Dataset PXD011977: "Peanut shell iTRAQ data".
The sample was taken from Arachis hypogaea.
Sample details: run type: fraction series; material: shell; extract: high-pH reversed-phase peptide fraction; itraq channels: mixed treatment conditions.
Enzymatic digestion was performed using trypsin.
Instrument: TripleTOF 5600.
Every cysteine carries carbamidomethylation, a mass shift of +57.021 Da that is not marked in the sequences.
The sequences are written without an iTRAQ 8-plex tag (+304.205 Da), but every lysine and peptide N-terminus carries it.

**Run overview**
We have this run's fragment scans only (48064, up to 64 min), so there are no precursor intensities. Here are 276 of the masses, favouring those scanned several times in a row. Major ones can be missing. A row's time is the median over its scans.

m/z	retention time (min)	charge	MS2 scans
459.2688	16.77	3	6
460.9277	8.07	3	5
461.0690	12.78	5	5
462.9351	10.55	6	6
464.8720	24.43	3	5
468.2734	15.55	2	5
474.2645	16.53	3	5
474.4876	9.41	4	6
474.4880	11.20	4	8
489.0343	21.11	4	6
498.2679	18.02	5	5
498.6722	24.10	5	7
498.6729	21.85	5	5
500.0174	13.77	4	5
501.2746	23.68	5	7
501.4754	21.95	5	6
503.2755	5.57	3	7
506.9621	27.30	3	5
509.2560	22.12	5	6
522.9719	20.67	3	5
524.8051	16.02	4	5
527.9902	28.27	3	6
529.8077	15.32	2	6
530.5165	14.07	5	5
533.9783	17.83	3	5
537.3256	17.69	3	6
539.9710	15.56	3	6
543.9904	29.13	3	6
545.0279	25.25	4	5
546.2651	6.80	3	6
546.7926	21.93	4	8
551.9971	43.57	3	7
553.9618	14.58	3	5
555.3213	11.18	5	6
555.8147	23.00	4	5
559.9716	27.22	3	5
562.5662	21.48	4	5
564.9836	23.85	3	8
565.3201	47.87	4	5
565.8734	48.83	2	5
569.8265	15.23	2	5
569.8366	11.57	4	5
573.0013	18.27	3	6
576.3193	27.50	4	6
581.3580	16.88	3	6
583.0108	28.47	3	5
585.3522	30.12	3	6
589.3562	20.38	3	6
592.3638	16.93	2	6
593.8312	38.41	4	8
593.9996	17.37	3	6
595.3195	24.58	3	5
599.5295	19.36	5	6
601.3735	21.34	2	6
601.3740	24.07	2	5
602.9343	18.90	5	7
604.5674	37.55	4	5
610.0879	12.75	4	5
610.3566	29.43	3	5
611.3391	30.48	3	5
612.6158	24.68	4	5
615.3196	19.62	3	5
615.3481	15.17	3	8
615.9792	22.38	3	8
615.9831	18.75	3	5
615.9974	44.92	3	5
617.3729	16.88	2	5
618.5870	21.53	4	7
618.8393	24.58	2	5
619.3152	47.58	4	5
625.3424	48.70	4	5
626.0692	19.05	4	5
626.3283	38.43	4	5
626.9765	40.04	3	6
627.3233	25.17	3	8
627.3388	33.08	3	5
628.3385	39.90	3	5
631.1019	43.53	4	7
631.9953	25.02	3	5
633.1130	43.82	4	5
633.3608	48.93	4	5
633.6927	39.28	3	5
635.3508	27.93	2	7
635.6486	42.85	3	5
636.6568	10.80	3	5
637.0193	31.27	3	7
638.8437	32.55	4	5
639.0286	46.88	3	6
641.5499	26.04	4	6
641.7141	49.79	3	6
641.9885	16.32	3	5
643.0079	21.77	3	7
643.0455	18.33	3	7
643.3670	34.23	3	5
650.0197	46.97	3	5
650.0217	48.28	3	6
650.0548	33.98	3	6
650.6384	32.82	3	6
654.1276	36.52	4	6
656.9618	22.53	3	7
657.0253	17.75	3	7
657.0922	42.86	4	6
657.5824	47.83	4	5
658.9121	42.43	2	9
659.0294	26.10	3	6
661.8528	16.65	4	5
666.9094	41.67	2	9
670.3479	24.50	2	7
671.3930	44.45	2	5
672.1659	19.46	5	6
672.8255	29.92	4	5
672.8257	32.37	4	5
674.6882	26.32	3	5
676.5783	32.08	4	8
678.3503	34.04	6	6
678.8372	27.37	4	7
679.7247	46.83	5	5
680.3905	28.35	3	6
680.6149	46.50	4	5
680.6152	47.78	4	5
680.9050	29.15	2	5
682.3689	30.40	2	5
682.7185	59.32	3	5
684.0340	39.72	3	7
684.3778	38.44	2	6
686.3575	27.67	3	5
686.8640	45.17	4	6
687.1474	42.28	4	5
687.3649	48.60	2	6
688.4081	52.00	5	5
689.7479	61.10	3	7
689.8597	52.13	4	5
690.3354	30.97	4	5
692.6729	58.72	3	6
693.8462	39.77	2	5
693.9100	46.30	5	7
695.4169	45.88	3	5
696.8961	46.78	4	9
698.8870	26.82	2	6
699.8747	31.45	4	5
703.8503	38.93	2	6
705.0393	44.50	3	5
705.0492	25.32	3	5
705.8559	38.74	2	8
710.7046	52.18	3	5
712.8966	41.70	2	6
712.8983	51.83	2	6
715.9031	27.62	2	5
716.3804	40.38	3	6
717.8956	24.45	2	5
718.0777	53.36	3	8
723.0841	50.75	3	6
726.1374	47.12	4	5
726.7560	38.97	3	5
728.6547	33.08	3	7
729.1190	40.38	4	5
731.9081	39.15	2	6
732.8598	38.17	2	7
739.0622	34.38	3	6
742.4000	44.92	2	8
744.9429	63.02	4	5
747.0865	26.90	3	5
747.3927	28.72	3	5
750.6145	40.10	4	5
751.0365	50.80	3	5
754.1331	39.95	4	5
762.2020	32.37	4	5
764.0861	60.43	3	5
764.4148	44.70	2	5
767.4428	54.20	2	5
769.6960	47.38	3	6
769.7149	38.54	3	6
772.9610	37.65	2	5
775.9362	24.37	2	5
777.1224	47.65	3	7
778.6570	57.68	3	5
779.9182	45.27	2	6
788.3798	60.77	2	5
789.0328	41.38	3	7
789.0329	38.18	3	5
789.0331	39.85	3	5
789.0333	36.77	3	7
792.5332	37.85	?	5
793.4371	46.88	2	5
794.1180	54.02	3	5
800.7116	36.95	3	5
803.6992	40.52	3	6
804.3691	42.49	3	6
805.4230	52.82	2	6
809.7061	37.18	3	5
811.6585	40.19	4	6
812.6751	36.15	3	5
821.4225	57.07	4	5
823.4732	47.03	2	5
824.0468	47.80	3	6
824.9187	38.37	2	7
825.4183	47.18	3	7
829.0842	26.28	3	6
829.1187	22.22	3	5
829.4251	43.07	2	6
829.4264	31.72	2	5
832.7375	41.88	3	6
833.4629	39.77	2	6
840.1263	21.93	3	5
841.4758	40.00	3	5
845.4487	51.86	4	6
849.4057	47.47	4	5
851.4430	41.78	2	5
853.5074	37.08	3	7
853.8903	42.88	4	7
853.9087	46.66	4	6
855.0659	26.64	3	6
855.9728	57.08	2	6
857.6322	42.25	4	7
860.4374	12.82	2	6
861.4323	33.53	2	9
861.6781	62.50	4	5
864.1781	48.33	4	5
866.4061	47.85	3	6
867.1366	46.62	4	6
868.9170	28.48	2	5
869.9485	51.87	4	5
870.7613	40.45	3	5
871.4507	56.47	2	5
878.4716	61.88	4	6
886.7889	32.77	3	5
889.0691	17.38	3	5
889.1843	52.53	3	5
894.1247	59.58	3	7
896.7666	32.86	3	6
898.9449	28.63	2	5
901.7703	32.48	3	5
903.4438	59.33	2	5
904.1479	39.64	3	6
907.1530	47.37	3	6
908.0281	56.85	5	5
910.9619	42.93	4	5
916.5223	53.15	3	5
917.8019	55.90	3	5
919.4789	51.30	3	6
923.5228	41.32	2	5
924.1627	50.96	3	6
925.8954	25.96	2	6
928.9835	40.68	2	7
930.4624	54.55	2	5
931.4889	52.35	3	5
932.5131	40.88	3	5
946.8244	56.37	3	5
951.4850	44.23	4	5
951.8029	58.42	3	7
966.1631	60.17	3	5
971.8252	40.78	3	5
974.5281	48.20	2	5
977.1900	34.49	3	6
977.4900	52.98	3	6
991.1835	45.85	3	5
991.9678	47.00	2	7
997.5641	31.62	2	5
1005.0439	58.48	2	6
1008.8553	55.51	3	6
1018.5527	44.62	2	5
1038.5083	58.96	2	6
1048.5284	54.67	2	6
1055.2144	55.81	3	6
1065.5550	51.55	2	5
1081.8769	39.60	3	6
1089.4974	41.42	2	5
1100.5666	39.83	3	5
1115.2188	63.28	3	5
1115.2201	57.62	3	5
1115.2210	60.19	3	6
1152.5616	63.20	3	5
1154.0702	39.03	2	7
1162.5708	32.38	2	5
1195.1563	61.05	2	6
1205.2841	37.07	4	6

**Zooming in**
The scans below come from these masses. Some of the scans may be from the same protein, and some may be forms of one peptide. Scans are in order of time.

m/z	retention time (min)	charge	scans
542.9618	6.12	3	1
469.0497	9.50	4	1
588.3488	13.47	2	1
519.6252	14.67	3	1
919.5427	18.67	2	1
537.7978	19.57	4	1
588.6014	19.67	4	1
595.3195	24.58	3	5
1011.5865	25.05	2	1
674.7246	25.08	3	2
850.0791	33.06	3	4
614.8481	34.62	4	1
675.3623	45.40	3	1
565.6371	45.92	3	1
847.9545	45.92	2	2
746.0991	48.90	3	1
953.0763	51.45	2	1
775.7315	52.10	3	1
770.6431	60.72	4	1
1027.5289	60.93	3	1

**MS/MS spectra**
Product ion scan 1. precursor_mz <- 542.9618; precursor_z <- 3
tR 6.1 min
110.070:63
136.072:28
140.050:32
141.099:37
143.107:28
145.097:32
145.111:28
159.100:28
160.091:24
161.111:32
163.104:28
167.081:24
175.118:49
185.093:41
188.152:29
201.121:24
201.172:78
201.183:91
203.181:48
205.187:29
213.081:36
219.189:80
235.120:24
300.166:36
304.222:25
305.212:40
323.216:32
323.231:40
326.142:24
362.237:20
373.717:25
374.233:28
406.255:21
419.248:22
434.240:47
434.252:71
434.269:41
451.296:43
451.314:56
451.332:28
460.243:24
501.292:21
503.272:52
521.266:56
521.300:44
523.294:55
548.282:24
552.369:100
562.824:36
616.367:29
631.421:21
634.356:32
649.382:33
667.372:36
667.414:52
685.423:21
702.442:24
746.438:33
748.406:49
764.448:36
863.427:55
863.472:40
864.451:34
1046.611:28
Shortlist:
1. ESLNDPDTK | strong
Source protein: Citrate synthase (Ahy_A07g031372, A0A445C3L9)
Assignments: tag ion at 305.212; y4-H2O++ at 373.717; a1 at 406.255; b1 at 434.252; y1 at 451.314; b2-H2O at 503.272; y2 at 552.369; b3-H2O at 616.367; b3 at 634.356; y3-H2O at 649.382; y4-H2O at 746.438; b4 at 748.406; y4 at 764.448; b5 at 863.427

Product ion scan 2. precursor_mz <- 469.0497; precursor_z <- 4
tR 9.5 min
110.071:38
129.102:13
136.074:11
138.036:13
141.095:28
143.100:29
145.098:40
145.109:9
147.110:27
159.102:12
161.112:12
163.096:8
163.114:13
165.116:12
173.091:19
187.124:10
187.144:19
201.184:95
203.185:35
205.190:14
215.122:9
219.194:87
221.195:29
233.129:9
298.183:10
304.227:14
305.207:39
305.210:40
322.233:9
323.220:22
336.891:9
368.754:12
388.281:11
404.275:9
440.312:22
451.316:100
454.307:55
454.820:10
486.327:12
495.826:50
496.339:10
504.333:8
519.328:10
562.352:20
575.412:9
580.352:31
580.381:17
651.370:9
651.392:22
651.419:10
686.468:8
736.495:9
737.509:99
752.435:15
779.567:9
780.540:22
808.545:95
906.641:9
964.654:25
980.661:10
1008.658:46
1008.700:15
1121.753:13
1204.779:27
Shortlist:
1. KAVTITAEK | very strong
Source protein: Alanine--tRNA ligase (Ahy_B03g067845, A0A445A7V3)
Assignments: tag ion at 305.210; y1 at 451.316; b3++ at 454.307; b4-H2O++ at 495.826; y2-H2O at 562.352; y2 at 580.352; y3 at 651.392; b1 at 737.509; y4 at 752.435; a2 at 780.540; b2 at 808.545; a4 at 980.661; b4 at 1008.658; b5 at 1121.753; b6-H2O at 1204.779

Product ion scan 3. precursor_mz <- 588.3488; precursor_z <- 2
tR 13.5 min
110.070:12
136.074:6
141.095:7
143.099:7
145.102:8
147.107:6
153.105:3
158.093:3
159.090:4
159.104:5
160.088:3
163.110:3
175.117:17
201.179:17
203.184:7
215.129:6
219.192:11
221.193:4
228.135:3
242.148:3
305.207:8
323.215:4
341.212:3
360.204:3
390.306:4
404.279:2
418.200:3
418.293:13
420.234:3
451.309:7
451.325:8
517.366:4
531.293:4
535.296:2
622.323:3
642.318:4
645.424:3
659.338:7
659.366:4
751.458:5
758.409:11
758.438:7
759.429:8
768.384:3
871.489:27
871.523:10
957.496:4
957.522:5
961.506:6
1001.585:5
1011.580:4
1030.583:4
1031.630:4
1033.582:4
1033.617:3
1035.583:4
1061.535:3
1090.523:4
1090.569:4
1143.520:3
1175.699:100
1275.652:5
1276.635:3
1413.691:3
Shortlist:
1. IVQLQDR | moderate
Source protein: Alanine--tRNA ligase (Ahy_B03g067845, A0A445A7V3), if the peptide is right
Assignments: y1-NH3 at 158.093; y1 at 175.117; a1 at 390.306; y3 at 418.200; b1 at 418.293; b2 at 517.366; y4 at 531.293; y5-NH3 at 642.318; b3 at 645.424; y5 at 659.338; y6 at 758.409; b6 at 1001.585; p at 1175.699

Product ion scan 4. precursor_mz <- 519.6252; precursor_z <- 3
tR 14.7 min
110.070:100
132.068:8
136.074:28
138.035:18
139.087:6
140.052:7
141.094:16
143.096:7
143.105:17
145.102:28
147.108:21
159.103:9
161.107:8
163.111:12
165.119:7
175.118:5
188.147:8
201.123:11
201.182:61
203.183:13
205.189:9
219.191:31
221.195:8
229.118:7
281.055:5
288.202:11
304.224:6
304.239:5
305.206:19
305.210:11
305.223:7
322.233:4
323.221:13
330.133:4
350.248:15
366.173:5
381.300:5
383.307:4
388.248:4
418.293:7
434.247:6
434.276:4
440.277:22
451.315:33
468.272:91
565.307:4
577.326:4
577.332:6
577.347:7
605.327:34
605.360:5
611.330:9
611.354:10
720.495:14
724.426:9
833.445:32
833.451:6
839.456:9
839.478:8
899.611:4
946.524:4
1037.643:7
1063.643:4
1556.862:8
Shortlist:
1. YHLDLCK | very strong
Source protein: Serine protease (Ahy_B09g099666, A0A444XVD8)
Assignments: immonium H at 110.070; immonium Y at 136.074; internal-LD-CO at 201.123; internal-LD at 229.118; tag ion at 305.210; internal-HLD at 366.173; a1 at 440.277; y1 at 451.315; b1 at 468.272; a2 at 577.332; b2 at 605.327; y2 at 611.354; y3 at 724.426; b4 at 833.445; y4 at 839.456; b5 at 946.524; p at 1556.862

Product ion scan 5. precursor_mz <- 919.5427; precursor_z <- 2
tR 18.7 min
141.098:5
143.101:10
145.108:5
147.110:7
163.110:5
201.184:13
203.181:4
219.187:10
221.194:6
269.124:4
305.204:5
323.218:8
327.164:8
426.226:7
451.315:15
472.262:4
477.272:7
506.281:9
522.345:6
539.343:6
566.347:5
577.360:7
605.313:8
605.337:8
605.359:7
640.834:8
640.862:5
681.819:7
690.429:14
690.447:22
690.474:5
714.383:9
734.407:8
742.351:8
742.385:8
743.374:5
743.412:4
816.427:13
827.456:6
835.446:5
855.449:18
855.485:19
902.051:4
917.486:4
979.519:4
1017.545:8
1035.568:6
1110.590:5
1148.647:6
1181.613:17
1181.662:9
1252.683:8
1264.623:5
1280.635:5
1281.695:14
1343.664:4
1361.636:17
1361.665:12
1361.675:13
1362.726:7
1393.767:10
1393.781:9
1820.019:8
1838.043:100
Shortlist:
1. SNVETLSIPAAK | very strong
Source protein: Alanine--tRNA ligase (Ahy_B03g067845, A0A445A7V3)
Assignments: y1 at 451.315; b2 at 506.281; a3 at 577.360; b3 at 605.359; y4 at 690.447; b4 at 734.407; b5 at 835.446; b7-H2O at 1017.545; b7 at 1035.568; b8 at 1148.647
Likely co-fragmented peptide: GDQHLPTGAVIPGNNYSYDK (3+, m/z 918.81): y2 at 566.347; b4 at 742.385; b8 at 1110.590; y9 at 1361.665; b11 at 1393.781

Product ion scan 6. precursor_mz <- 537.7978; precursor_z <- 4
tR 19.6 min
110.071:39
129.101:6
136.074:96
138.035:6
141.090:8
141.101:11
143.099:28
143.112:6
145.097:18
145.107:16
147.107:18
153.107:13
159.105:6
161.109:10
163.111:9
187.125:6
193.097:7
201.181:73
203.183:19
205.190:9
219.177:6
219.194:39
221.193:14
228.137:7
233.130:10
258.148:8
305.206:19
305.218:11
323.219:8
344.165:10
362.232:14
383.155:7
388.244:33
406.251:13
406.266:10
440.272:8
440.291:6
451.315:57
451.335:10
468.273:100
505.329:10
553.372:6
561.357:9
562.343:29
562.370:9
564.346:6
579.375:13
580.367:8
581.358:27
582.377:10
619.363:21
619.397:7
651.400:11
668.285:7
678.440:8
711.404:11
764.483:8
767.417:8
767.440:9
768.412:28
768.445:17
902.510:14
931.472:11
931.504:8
Shortlist:
1. TVNVNGINMHIAEK | weak
Source protein: soluble epoxide hydrolase (Ahy_B01g055625, A0A445AWT6), if the peptide is right
Assignments: immonium H at 110.071; b1 at 406.266; y1 at 451.315; b2 at 505.329; y2-H2O at 562.343; y2 at 580.367; b3 at 619.363; y3 at 651.400; y4 at 764.483

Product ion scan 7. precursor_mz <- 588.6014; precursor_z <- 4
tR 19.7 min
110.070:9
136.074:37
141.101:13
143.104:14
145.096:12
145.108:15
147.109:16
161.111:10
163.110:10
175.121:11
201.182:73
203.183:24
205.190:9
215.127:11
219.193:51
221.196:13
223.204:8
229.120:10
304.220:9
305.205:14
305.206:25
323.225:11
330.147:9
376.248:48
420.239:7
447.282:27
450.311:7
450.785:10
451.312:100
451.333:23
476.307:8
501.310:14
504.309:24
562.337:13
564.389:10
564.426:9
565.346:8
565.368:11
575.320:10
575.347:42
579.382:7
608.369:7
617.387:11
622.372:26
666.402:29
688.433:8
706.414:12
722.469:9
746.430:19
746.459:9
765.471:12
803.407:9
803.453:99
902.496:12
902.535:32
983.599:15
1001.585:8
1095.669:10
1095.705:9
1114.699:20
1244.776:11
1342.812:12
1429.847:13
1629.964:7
Shortlist:
1. KYTIEVSAEGTIK | strong
Source protein: Citrate synthase (Ahy_A07g031372, A0A445C3L9)
Assignments: immonium Y at 136.074; b2++ at 450.785; y1 at 451.312; b3++ at 501.310; y2 at 564.389; b5++ at 622.372; b7-H2O++ at 706.414; y4 at 722.469; b3-H2O at 983.599; b4 at 1114.699; b6 at 1342.812; b7 at 1429.847
Likely co-fragmented peptide: AAQLDVVVTNK (3+, m/z 589.36): b2 at 447.282; y3 at 666.402; y4 at 765.471; b5 at 803.453; b7 at 1001.585

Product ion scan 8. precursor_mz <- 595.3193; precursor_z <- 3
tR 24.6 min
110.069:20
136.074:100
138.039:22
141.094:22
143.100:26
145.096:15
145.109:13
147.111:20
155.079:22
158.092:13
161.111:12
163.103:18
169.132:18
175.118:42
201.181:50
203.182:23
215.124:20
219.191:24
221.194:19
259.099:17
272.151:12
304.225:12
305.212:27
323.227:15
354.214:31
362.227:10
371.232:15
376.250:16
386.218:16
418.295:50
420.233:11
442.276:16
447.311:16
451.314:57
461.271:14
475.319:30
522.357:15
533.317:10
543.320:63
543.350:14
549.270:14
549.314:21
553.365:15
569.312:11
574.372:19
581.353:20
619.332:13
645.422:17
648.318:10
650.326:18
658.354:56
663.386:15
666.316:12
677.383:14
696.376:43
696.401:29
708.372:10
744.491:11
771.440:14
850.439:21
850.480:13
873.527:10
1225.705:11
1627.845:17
Shortlist:
1. LYDPGYLN(deam)TAPVR | very strong
Source protein: Citrate synthase (Ahy_A07g031372, A0A445C3L9)
Assignments: immonium Y at 136.074; y1-NH3 at 158.092; y1 at 175.118; tag ion at 305.212; y3-NH3 at 354.214; y3 at 371.232; y7++ at 386.218; b1 at 418.295; y4 at 442.276; y5 at 543.320; a2 at 553.365; b2 at 581.353; y6 at 658.354; b3 at 696.376; y7 at 771.440

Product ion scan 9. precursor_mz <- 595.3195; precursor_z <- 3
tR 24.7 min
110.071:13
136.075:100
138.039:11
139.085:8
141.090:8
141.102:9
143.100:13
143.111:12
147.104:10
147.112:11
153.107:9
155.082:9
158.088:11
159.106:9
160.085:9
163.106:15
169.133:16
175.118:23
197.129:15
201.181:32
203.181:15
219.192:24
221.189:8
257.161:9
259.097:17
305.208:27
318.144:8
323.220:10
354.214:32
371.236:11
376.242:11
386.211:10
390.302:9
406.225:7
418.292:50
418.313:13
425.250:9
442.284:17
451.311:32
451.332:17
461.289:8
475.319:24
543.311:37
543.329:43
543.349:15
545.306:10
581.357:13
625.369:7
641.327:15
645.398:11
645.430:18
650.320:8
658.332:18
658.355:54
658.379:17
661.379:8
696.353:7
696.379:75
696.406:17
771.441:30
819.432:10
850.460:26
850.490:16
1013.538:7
Same precursor as scan 8 and at about the same time. The peaks in common include scan 8's b2, b3, y1, y3, y4, y5, y6 and y7.
Shortlist:
1. LYDPGYLN(deam)TAPVR | very strong
Source protein: Citrate synthase (Ahy_A07g031372, A0A445C3L9)
Assignments: immonium Y at 136.075; internal-PG at 155.082; internal-PV-CO at 169.133; y1 at 175.118; internal-PV at 197.129; y2-NH3 at 257.161; internal-PGY at 318.144; y3-NH3 at 354.214; y3 at 371.236; a1 at 390.302; b1 at 418.292; y4-NH3 at 425.250; y4 at 442.284; y5 at 543.329; b2 at 581.357; y6-NH3 at 641.327; y6 at 658.355; b3 at 696.379; y7 at 771.441; b5 at 850.460; b6 at 1013.538

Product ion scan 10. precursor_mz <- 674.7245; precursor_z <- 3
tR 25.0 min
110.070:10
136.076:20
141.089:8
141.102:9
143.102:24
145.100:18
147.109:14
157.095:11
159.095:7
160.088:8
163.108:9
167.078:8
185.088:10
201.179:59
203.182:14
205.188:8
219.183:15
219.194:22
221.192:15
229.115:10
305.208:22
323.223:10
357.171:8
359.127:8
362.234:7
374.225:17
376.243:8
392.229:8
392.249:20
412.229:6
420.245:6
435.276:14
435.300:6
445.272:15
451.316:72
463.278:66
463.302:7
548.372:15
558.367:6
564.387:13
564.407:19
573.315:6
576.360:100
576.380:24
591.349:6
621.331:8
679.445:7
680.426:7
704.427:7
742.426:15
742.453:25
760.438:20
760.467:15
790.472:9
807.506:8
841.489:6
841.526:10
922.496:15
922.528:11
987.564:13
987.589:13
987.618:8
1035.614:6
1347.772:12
Shortlist:
1. SALPSVQIDQDLK | very strong
Source protein: Mg-protoporphyrin IX chelatase (Ahy_A03g011472, A0A445DQT9)
Assignments: b1 at 392.249; b2-H2O at 445.272; y1 at 451.316; b2 at 463.278; a3 at 548.372; b3-H2O at 558.367; y2 at 564.407; b3 at 576.360; y3 at 679.445; b5-H2O at 742.453; b5 at 760.438; y4-NH3 at 790.472; y4 at 807.506; b6-H2O at 841.526; y5 at 922.528; b7 at 987.589; y6 at 1035.614

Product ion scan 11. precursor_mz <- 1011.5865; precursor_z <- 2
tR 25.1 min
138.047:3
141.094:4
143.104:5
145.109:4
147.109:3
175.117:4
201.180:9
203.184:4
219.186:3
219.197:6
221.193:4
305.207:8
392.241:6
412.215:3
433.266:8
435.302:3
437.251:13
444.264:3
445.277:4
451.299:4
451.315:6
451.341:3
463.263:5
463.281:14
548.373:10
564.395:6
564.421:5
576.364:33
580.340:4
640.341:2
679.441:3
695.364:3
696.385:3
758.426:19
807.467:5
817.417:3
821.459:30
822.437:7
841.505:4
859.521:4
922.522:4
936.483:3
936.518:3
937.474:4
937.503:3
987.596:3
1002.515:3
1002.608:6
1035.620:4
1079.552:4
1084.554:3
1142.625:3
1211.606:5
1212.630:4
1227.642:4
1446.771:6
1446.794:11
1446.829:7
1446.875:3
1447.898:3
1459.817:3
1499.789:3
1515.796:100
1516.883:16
The same neutral mass as scan 10, at another charge and at about the same time. Recurring here: that scan's b1, b2, b3, b7, y1, y2, y3 and y5.
Shortlist:
1. SALPSVQIDQDLK | very strong
Source protein: Mg-protoporphyrin IX chelatase (Ahy_A03g011472, A0A445DQT9)
Assignments: b1 at 392.241; b2-H2O at 445.277; y1 at 451.315; b2 at 463.281; a3 at 548.373; y2 at 564.395; b3 at 576.364; y3 at 679.441; y12-NH3++ at 807.467; b6-H2O at 841.505; b6 at 859.521; y5 at 922.522; b7 at 987.596; y10 at 1446.794

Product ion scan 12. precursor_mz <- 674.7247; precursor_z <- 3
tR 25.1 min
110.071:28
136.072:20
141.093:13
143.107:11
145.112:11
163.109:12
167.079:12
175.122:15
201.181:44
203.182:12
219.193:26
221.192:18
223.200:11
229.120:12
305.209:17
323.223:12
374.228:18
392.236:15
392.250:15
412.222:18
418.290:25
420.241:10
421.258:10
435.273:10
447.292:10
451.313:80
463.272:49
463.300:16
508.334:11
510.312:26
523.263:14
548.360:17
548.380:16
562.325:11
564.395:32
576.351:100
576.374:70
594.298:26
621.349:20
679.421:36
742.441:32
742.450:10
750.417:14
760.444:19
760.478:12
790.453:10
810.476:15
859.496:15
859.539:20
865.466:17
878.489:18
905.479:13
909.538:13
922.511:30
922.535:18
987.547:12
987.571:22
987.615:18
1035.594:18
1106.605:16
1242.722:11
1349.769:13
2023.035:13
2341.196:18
The same precursor as scan 10 and at about the same time. The peaks in common include scan 10's b2, b3, b5, b7, y1, y2, y5 and y6.
Shortlist:
1. SALPSVQIDQDLK | very strong
Source protein: Mg-protoporphyrin IX chelatase (Ahy_A03g011472, A0A445DQT9)
Assignments: tag ion at 305.209; b1 at 392.250; y1 at 451.313; b2 at 463.272; a3 at 548.380; y2 at 564.395; b3 at 576.374; y3 at 679.421; b5-H2O at 742.441; b5 at 760.444; y4-NH3 at 790.453; y5-NH3 at 905.479; y5 at 922.511; b7 at 987.571; y6 at 1035.594; y9 at 1349.769

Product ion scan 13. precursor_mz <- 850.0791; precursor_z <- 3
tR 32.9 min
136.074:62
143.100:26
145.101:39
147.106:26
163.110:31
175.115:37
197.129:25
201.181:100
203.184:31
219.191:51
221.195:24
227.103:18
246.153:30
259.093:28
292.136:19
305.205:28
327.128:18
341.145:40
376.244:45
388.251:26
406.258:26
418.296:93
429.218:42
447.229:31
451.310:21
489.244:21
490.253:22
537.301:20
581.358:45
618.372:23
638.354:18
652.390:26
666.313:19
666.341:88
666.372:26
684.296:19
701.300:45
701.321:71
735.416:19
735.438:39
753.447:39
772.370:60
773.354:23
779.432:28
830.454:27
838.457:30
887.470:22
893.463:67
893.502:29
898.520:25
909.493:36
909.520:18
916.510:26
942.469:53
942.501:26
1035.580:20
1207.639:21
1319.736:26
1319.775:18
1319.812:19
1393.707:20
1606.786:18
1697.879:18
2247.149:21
Shortlist:
1. IYATYFGGDENAGLAPDNEAR | very strong
Source protein: Alanine--tRNA ligase (Ahy_B03g067845, A0A445A7V3)
Assignments: immonium Y at 136.074; y2 at 246.153; internal-PDN at 327.128; b1 at 418.296; y4 at 489.244; b2 at 581.358; b3 at 652.390; y6-NH3 at 684.296; y6 at 701.321; b4-H2O at 735.438; b4 at 753.447; y7 at 772.370; b5 at 916.510; y9 at 942.469; b12 at 1606.786

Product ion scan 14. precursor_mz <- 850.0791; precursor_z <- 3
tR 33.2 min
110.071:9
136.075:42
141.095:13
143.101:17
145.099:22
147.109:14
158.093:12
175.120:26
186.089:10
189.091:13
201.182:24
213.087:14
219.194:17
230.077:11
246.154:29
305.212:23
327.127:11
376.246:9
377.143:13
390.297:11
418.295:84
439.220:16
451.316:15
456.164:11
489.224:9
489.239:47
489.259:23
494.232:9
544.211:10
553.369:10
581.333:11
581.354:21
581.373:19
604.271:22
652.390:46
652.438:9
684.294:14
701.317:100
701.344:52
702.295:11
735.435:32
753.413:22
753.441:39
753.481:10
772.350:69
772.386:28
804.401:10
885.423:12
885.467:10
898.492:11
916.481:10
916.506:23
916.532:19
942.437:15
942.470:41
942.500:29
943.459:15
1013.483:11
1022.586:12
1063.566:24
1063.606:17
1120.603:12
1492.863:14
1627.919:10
Same precursor as scan 13 and at about the same time. Recurring here: that scan's b2, b3, b4, b5, y2, y4, y6 and y9.
Shortlist:
1. IYATYFGGDENAGLAPDNEAR | very strong
Source protein: Alanine--tRNA ligase (Ahy_B03g067845, A0A445A7V3)
Assignments: immonium Y at 136.075; y1-NH3 at 158.093; y1 at 175.120; internal-PD at 213.087; internal-DN at 230.077; y2 at 246.154; tag ion at 305.212; internal-PDN at 327.127; internal-FGGD at 377.143; a1 at 390.297; b1 at 418.295; y4 at 489.239; a2 at 553.369; b2 at 581.354; y5 at 604.271; b3 at 652.390; y6-NH3 at 684.294; y6 at 701.317; b4-H2O at 735.435; b4 at 753.441; y7 at 772.350; y8 at 885.423; b5-H2O at 898.492; b5 at 916.506; y9 at 942.470; y10 at 1013.483; b6 at 1063.566; b7 at 1120.603

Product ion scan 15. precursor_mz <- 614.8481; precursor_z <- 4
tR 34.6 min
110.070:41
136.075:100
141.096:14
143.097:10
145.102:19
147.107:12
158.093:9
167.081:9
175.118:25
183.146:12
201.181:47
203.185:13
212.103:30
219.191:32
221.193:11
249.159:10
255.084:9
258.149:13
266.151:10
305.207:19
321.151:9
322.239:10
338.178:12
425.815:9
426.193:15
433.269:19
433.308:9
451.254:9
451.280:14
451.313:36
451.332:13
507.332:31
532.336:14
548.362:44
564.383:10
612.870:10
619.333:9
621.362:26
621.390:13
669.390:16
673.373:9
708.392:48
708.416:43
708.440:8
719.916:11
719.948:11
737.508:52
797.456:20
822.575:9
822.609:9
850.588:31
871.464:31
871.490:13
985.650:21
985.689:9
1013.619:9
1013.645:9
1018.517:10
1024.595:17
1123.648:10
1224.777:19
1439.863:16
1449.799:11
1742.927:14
Shortlist:
1. KLYPNVDFYSGIIYR | weak
2. KLYPNVDFYSGLIYR | weak
Source protein: Citrate synthase (Ahy_A07g031372, A0A445C3L9)
Assignments (first sequence): immonium Y at 136.075; y1-NH3 at 158.093; y1 at 175.118; tag ion at 305.207; y2-NH3 at 321.151; y2 at 338.178; internal-PNVD at 426.193; y3 at 451.254; b3++ at 507.332; b5++ at 612.870; y5 at 621.362; y6 at 708.416; b7++ at 719.916; b1 at 737.508; a2 at 822.609; b2 at 850.588; y7 at 871.464; a3 at 985.650; b3 at 1013.645; y8 at 1018.517; b5 at 1224.777

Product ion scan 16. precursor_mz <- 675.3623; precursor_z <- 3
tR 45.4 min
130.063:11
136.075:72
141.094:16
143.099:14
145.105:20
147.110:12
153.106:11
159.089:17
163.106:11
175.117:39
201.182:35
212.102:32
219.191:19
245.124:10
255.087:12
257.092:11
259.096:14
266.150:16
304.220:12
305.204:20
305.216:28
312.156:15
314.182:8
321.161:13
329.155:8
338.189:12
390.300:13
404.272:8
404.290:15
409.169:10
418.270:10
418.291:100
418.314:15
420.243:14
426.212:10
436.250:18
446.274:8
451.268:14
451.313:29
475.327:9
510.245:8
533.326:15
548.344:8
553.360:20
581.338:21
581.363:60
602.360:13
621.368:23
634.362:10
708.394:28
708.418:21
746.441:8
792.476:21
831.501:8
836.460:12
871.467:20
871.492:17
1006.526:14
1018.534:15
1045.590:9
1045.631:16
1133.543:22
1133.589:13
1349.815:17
Shortlist:
1. LYPNVDFYSGIIYR | weak
2. LYPNVDFYSGLIYR | weak
Source protein: Citrate synthase (Ahy_A07g031372, A0A445C3L9)
Assignments (first sequence): immonium Y at 136.075; y1 at 175.117; y2-NH3 at 321.161; y2 at 338.189; a1 at 390.300; b1 at 418.291; y3 at 451.268; a2 at 553.360; b2 at 581.363; y5 at 621.368; y6 at 708.394; y7 at 871.467; y8 at 1018.534; y9 at 1133.543

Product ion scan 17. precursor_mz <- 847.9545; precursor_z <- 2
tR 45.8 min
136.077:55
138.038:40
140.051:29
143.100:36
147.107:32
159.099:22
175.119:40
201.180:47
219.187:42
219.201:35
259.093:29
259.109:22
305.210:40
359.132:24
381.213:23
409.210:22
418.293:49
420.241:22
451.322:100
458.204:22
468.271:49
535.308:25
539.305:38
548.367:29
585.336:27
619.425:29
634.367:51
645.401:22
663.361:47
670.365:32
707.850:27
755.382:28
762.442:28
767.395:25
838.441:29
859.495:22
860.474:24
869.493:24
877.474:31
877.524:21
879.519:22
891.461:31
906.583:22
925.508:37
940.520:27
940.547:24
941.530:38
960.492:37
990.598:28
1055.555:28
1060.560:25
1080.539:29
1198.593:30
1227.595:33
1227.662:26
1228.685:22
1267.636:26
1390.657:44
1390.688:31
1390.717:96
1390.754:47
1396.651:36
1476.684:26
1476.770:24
Shortlist:
1. YATN(deam)AVTSFIFR | very strong
Source protein: Aspartyl aminopeptidase (Ahy_B01g054211, A0A445ATI1)
Assignments: immonium Y at 136.077; y1 at 175.119; tag ion at 305.210; b1 at 468.271; b2 at 539.305; b4 at 755.382; y7 at 869.493; b6 at 925.508; y8 at 940.520; y9 at 1055.555

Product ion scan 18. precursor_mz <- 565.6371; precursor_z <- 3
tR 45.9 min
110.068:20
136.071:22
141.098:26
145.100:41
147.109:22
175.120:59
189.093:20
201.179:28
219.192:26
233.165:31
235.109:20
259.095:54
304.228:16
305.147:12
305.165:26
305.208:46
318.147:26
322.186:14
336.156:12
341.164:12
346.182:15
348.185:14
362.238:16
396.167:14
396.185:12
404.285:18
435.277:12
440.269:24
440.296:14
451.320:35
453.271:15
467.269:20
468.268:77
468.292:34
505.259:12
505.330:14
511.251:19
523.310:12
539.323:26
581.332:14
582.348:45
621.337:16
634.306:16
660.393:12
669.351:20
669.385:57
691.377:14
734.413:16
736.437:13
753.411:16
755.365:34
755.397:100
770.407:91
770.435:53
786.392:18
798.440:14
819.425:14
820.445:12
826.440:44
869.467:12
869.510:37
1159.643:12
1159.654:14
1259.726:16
The same neutral mass as scan 17, in a different charge state and at about the same time. The peaks in common include scan 17's b1, b4, y1 and y7.
Shortlist:
1. YATN(deam)AVTSFIFR | very strong
Source protein: Aspartyl aminopeptidase (Ahy_B01g054211, A0A445ATI1)
Assignments: y1 at 175.120; y2-NH3 at 305.165; y2 at 322.186; y3 at 435.277; b1 at 468.268; b2 at 539.323; y4 at 582.348; y5 at 669.385; y6-NH3 at 753.411; b4 at 755.397; y6 at 770.407; a5 at 798.440; b5 at 826.440; y7 at 869.510

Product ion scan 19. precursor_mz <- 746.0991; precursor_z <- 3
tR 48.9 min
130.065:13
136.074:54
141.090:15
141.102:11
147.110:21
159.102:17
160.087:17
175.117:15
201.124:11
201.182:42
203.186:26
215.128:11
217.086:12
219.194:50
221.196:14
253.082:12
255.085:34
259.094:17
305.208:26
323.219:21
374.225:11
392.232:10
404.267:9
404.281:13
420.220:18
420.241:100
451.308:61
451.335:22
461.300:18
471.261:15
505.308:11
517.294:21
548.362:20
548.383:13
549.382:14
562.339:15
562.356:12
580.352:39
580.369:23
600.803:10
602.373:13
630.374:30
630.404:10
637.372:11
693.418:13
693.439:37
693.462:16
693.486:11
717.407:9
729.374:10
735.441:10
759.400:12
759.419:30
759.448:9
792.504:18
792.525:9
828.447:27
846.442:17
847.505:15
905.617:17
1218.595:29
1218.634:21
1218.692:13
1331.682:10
Shortlist:
1. DPLESIDSGLLVIEK | very strong
Source protein: Mg-protoporphyrin IX chelatase (Ahy_A03g011472, A0A445DQT9)
Assignments: b1 at 420.241; b2 at 517.294; y2-H2O at 562.356; y2 at 580.369; a3 at 602.373; b3 at 630.374; y3 at 693.439; b4 at 759.419; y4 at 792.504; b5-H2O at 828.447; b5 at 846.442; b9 at 1218.634; b10 at 1331.682

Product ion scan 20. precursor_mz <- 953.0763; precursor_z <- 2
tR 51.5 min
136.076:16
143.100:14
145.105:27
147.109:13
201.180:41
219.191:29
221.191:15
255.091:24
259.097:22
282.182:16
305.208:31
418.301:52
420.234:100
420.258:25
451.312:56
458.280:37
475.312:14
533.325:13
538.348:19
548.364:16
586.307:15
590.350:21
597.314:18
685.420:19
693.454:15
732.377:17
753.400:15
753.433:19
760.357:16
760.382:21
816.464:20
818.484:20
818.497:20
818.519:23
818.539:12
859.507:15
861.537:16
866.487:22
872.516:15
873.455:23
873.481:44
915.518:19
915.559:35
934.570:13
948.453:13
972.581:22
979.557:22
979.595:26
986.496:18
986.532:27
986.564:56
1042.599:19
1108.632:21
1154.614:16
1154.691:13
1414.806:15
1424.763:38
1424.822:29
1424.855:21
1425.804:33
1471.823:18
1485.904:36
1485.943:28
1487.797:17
Shortlist:
1. DPLIEVAVALEK | very strong
Source protein: Citrate synthase (Ahy_A07g031372, A0A445C3L9)
Assignments: tag ion at 305.208; b1 at 420.234; y1 at 451.312; y6 at 934.570; b7 at 1042.599; y11 at 1485.904

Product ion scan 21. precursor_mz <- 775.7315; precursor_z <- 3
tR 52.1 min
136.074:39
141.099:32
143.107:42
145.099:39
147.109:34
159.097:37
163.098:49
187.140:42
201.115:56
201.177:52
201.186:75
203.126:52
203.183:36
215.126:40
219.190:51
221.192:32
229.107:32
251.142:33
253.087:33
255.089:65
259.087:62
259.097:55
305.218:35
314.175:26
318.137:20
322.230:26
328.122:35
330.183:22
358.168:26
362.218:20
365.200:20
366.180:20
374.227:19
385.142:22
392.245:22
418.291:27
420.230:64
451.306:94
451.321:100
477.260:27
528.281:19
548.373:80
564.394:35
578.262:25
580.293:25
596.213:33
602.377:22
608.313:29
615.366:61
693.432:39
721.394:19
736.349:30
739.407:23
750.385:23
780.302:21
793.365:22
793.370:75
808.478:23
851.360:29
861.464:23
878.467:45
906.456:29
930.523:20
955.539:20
Shortlist:
1. N(deam)GMQGLTESFFDEIK | very strong
Source protein: Neuroguidin (Ahy_A07g033361, A0A445C9A0)
Assignments: a1 at 392.245; b1 at 420.230; y1 at 451.321; b2 at 477.260; y2 at 564.394; a3 at 580.293; b3 at 608.313; y3 at 693.432; b4 at 736.349; b5 at 793.370; y4 at 808.478; a6 at 878.467; b6 at 906.456; y5 at 955.539

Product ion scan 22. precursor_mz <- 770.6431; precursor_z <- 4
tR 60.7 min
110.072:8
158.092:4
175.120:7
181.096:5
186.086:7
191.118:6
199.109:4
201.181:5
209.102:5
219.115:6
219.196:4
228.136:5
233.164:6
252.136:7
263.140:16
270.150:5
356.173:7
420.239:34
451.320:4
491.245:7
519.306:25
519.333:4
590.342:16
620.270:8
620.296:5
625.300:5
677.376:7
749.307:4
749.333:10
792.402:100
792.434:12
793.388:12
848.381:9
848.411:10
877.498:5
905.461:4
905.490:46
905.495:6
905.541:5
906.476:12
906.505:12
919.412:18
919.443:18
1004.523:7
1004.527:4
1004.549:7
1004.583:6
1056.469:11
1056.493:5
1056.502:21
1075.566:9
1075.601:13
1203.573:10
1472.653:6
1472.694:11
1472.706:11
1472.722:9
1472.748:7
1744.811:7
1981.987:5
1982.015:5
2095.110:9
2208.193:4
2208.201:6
Shortlist:
1. DVASDLVAFLNASPTAFHAVEEAMNR | very strong
Source protein: Aspartyl aminopeptidase (Ahy_B01g054211, A0A445ATI1)
Assignments: immonium H at 110.072; y1-NH3 at 158.092; y1 at 175.120; internal-PT-H2O at 181.096; internal-NA at 186.086; internal-PT at 199.109; internal-HA at 209.102; internal-LN at 228.136; internal-AFH at 356.173; b1 at 420.239; y4 at 491.245; b2 at 519.306; b3 at 590.342; y5 at 620.270; b4 at 677.376; y6 at 749.333; b5 at 792.402; y7 at 848.381; a6 at 877.498; b6 at 905.490; y8 at 919.443; b7 at 1004.549; y9 at 1056.493; b8 at 1075.601; y10 at 1203.573; y13 at 1472.694; y16 at 1744.811

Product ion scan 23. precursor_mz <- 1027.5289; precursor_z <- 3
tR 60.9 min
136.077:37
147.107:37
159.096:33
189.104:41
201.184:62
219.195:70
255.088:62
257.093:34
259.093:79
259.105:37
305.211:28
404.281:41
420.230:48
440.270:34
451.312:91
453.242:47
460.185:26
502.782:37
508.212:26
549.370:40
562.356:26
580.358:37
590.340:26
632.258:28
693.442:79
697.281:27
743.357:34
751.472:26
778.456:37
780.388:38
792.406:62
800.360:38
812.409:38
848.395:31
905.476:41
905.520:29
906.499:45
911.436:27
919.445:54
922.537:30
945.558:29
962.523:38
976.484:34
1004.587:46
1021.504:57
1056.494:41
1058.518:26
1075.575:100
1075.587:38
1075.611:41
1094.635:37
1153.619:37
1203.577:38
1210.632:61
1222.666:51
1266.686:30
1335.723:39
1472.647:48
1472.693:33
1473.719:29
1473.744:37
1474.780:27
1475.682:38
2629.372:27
Shortlist:
1. DVASDLVAFLNASPTAFHAVEEAMNR via the M+1 peak | moderate
Source protein: Aspartyl aminopeptidase (Ahy_B01g054211, A0A445ATI1), if the peptide is right
Assignments: tag ion at 305.211; a3 at 562.356; b3 at 590.340; b5 at 792.406; y7 at 848.395; b6 at 905.476; y8 at 919.445; p-NH3+++ at 1021.504; y9 at 1056.494; b8 at 1075.587; y10 at 1203.577; b9 at 1222.666; b10 at 1335.723; y13 at 1472.693

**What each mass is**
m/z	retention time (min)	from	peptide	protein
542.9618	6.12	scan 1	ESLNDPDTK	Citrate synthase (A0A445C3L9)
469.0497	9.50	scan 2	KAVTITAEK	Alanine--tRNA ligase (A0A445A7V3)
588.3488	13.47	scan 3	IVQLQDR (uncertain)	Alanine--tRNA ligase (A0A445A7V3), if the peptide is right
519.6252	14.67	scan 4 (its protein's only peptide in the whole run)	YHLDLCK	Serine protease (A0A444XVD8) (rests on one peptide)
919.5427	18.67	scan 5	SNVETLSIPAAK	Alanine--tRNA ligase (A0A445A7V3)
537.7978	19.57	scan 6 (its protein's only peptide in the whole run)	TVNVNGINMHIAEK (uncertain)	soluble epoxide hydrolase (A0A445AWT6), if the peptide is right (rests on one peptide)
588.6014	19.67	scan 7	KYTIEVSAEGTIK	Citrate synthase (A0A445C3L9)
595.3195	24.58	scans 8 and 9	LYDPGYLN(deam)TAPVR	Citrate synthase (A0A445C3L9)
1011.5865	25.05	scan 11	SALPSVQIDQDLK	Mg-protoporphyrin IX chelatase (A0A445DQT9)
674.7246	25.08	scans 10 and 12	SALPSVQIDQDLK	Mg-protoporphyrin IX chelatase (A0A445DQT9)
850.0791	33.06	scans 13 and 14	IYATYFGGDENAGLAPDNEAR	Alanine--tRNA ligase (A0A445A7V3)
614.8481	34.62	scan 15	KLYPNVDFYSGIIYR (I or L uncertain)	Citrate synthase (A0A445C3L9)
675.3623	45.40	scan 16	LYPNVDFYSGIIYR (I or L uncertain)	Citrate synthase (A0A445C3L9)
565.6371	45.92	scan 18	YATN(deam)AVTSFIFR	Aspartyl aminopeptidase (A0A445ATI1)
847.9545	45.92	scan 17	YATN(deam)AVTSFIFR	Aspartyl aminopeptidase (A0A445ATI1)
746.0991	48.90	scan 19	DPLESIDSGLLVIEK	Mg-protoporphyrin IX chelatase (A0A445DQT9)
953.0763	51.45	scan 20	DPLIEVAVALEK	Citrate synthase (A0A445C3L9)
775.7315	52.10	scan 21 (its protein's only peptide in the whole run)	N(deam)GMQGLTESFFDEIK	Neuroguidin (A0A445C9A0) (rests on one peptide)
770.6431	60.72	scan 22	DVASDLVAFLNASPTAFHAVEEAMNR	Aspartyl aminopeptidase (A0A445ATI1)
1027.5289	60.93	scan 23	DVASDLVAFLNASPTAFHAVEEAMNR via the M+1 peak (uncertain)	Aspartyl aminopeptidase (A0A445ATI1), if the peptide is right

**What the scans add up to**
- Scans 1, 7, 8, 9, 15, 16 and 20: 6 peptides of Citrate synthase (Ahy_A07g031372, A0A445C3L9). These scans cover residues 64-76, 94-106, 433-444, 456-470 and 497-505 of its 554 residues.
- Scans 2, 5, 13 and 14: 3 peptides of Alanine--tRNA ligase (Ahy_B03g067845, A0A445A7V3). These scans cover residues 191-211, 882-893 and 922-930 of its 1048 residues. Scan 3 may belong here too.
- Scans 10, 11, 12 and 19: 2 peptides of Mg-protoporphyrin IX chelatase (Ahy_A03g011472, A0A445DQT9). These scans cover residues 689-701 and 758-772 of its 778 residues.
- Scans 17, 18 and 22: 2 peptides of Aspartyl aminopeptidase (Ahy_B01g054211, A0A445ATI1). These scans cover residues 9-34 and 389-400 of its 484 residues. Scan 23 may belong here too.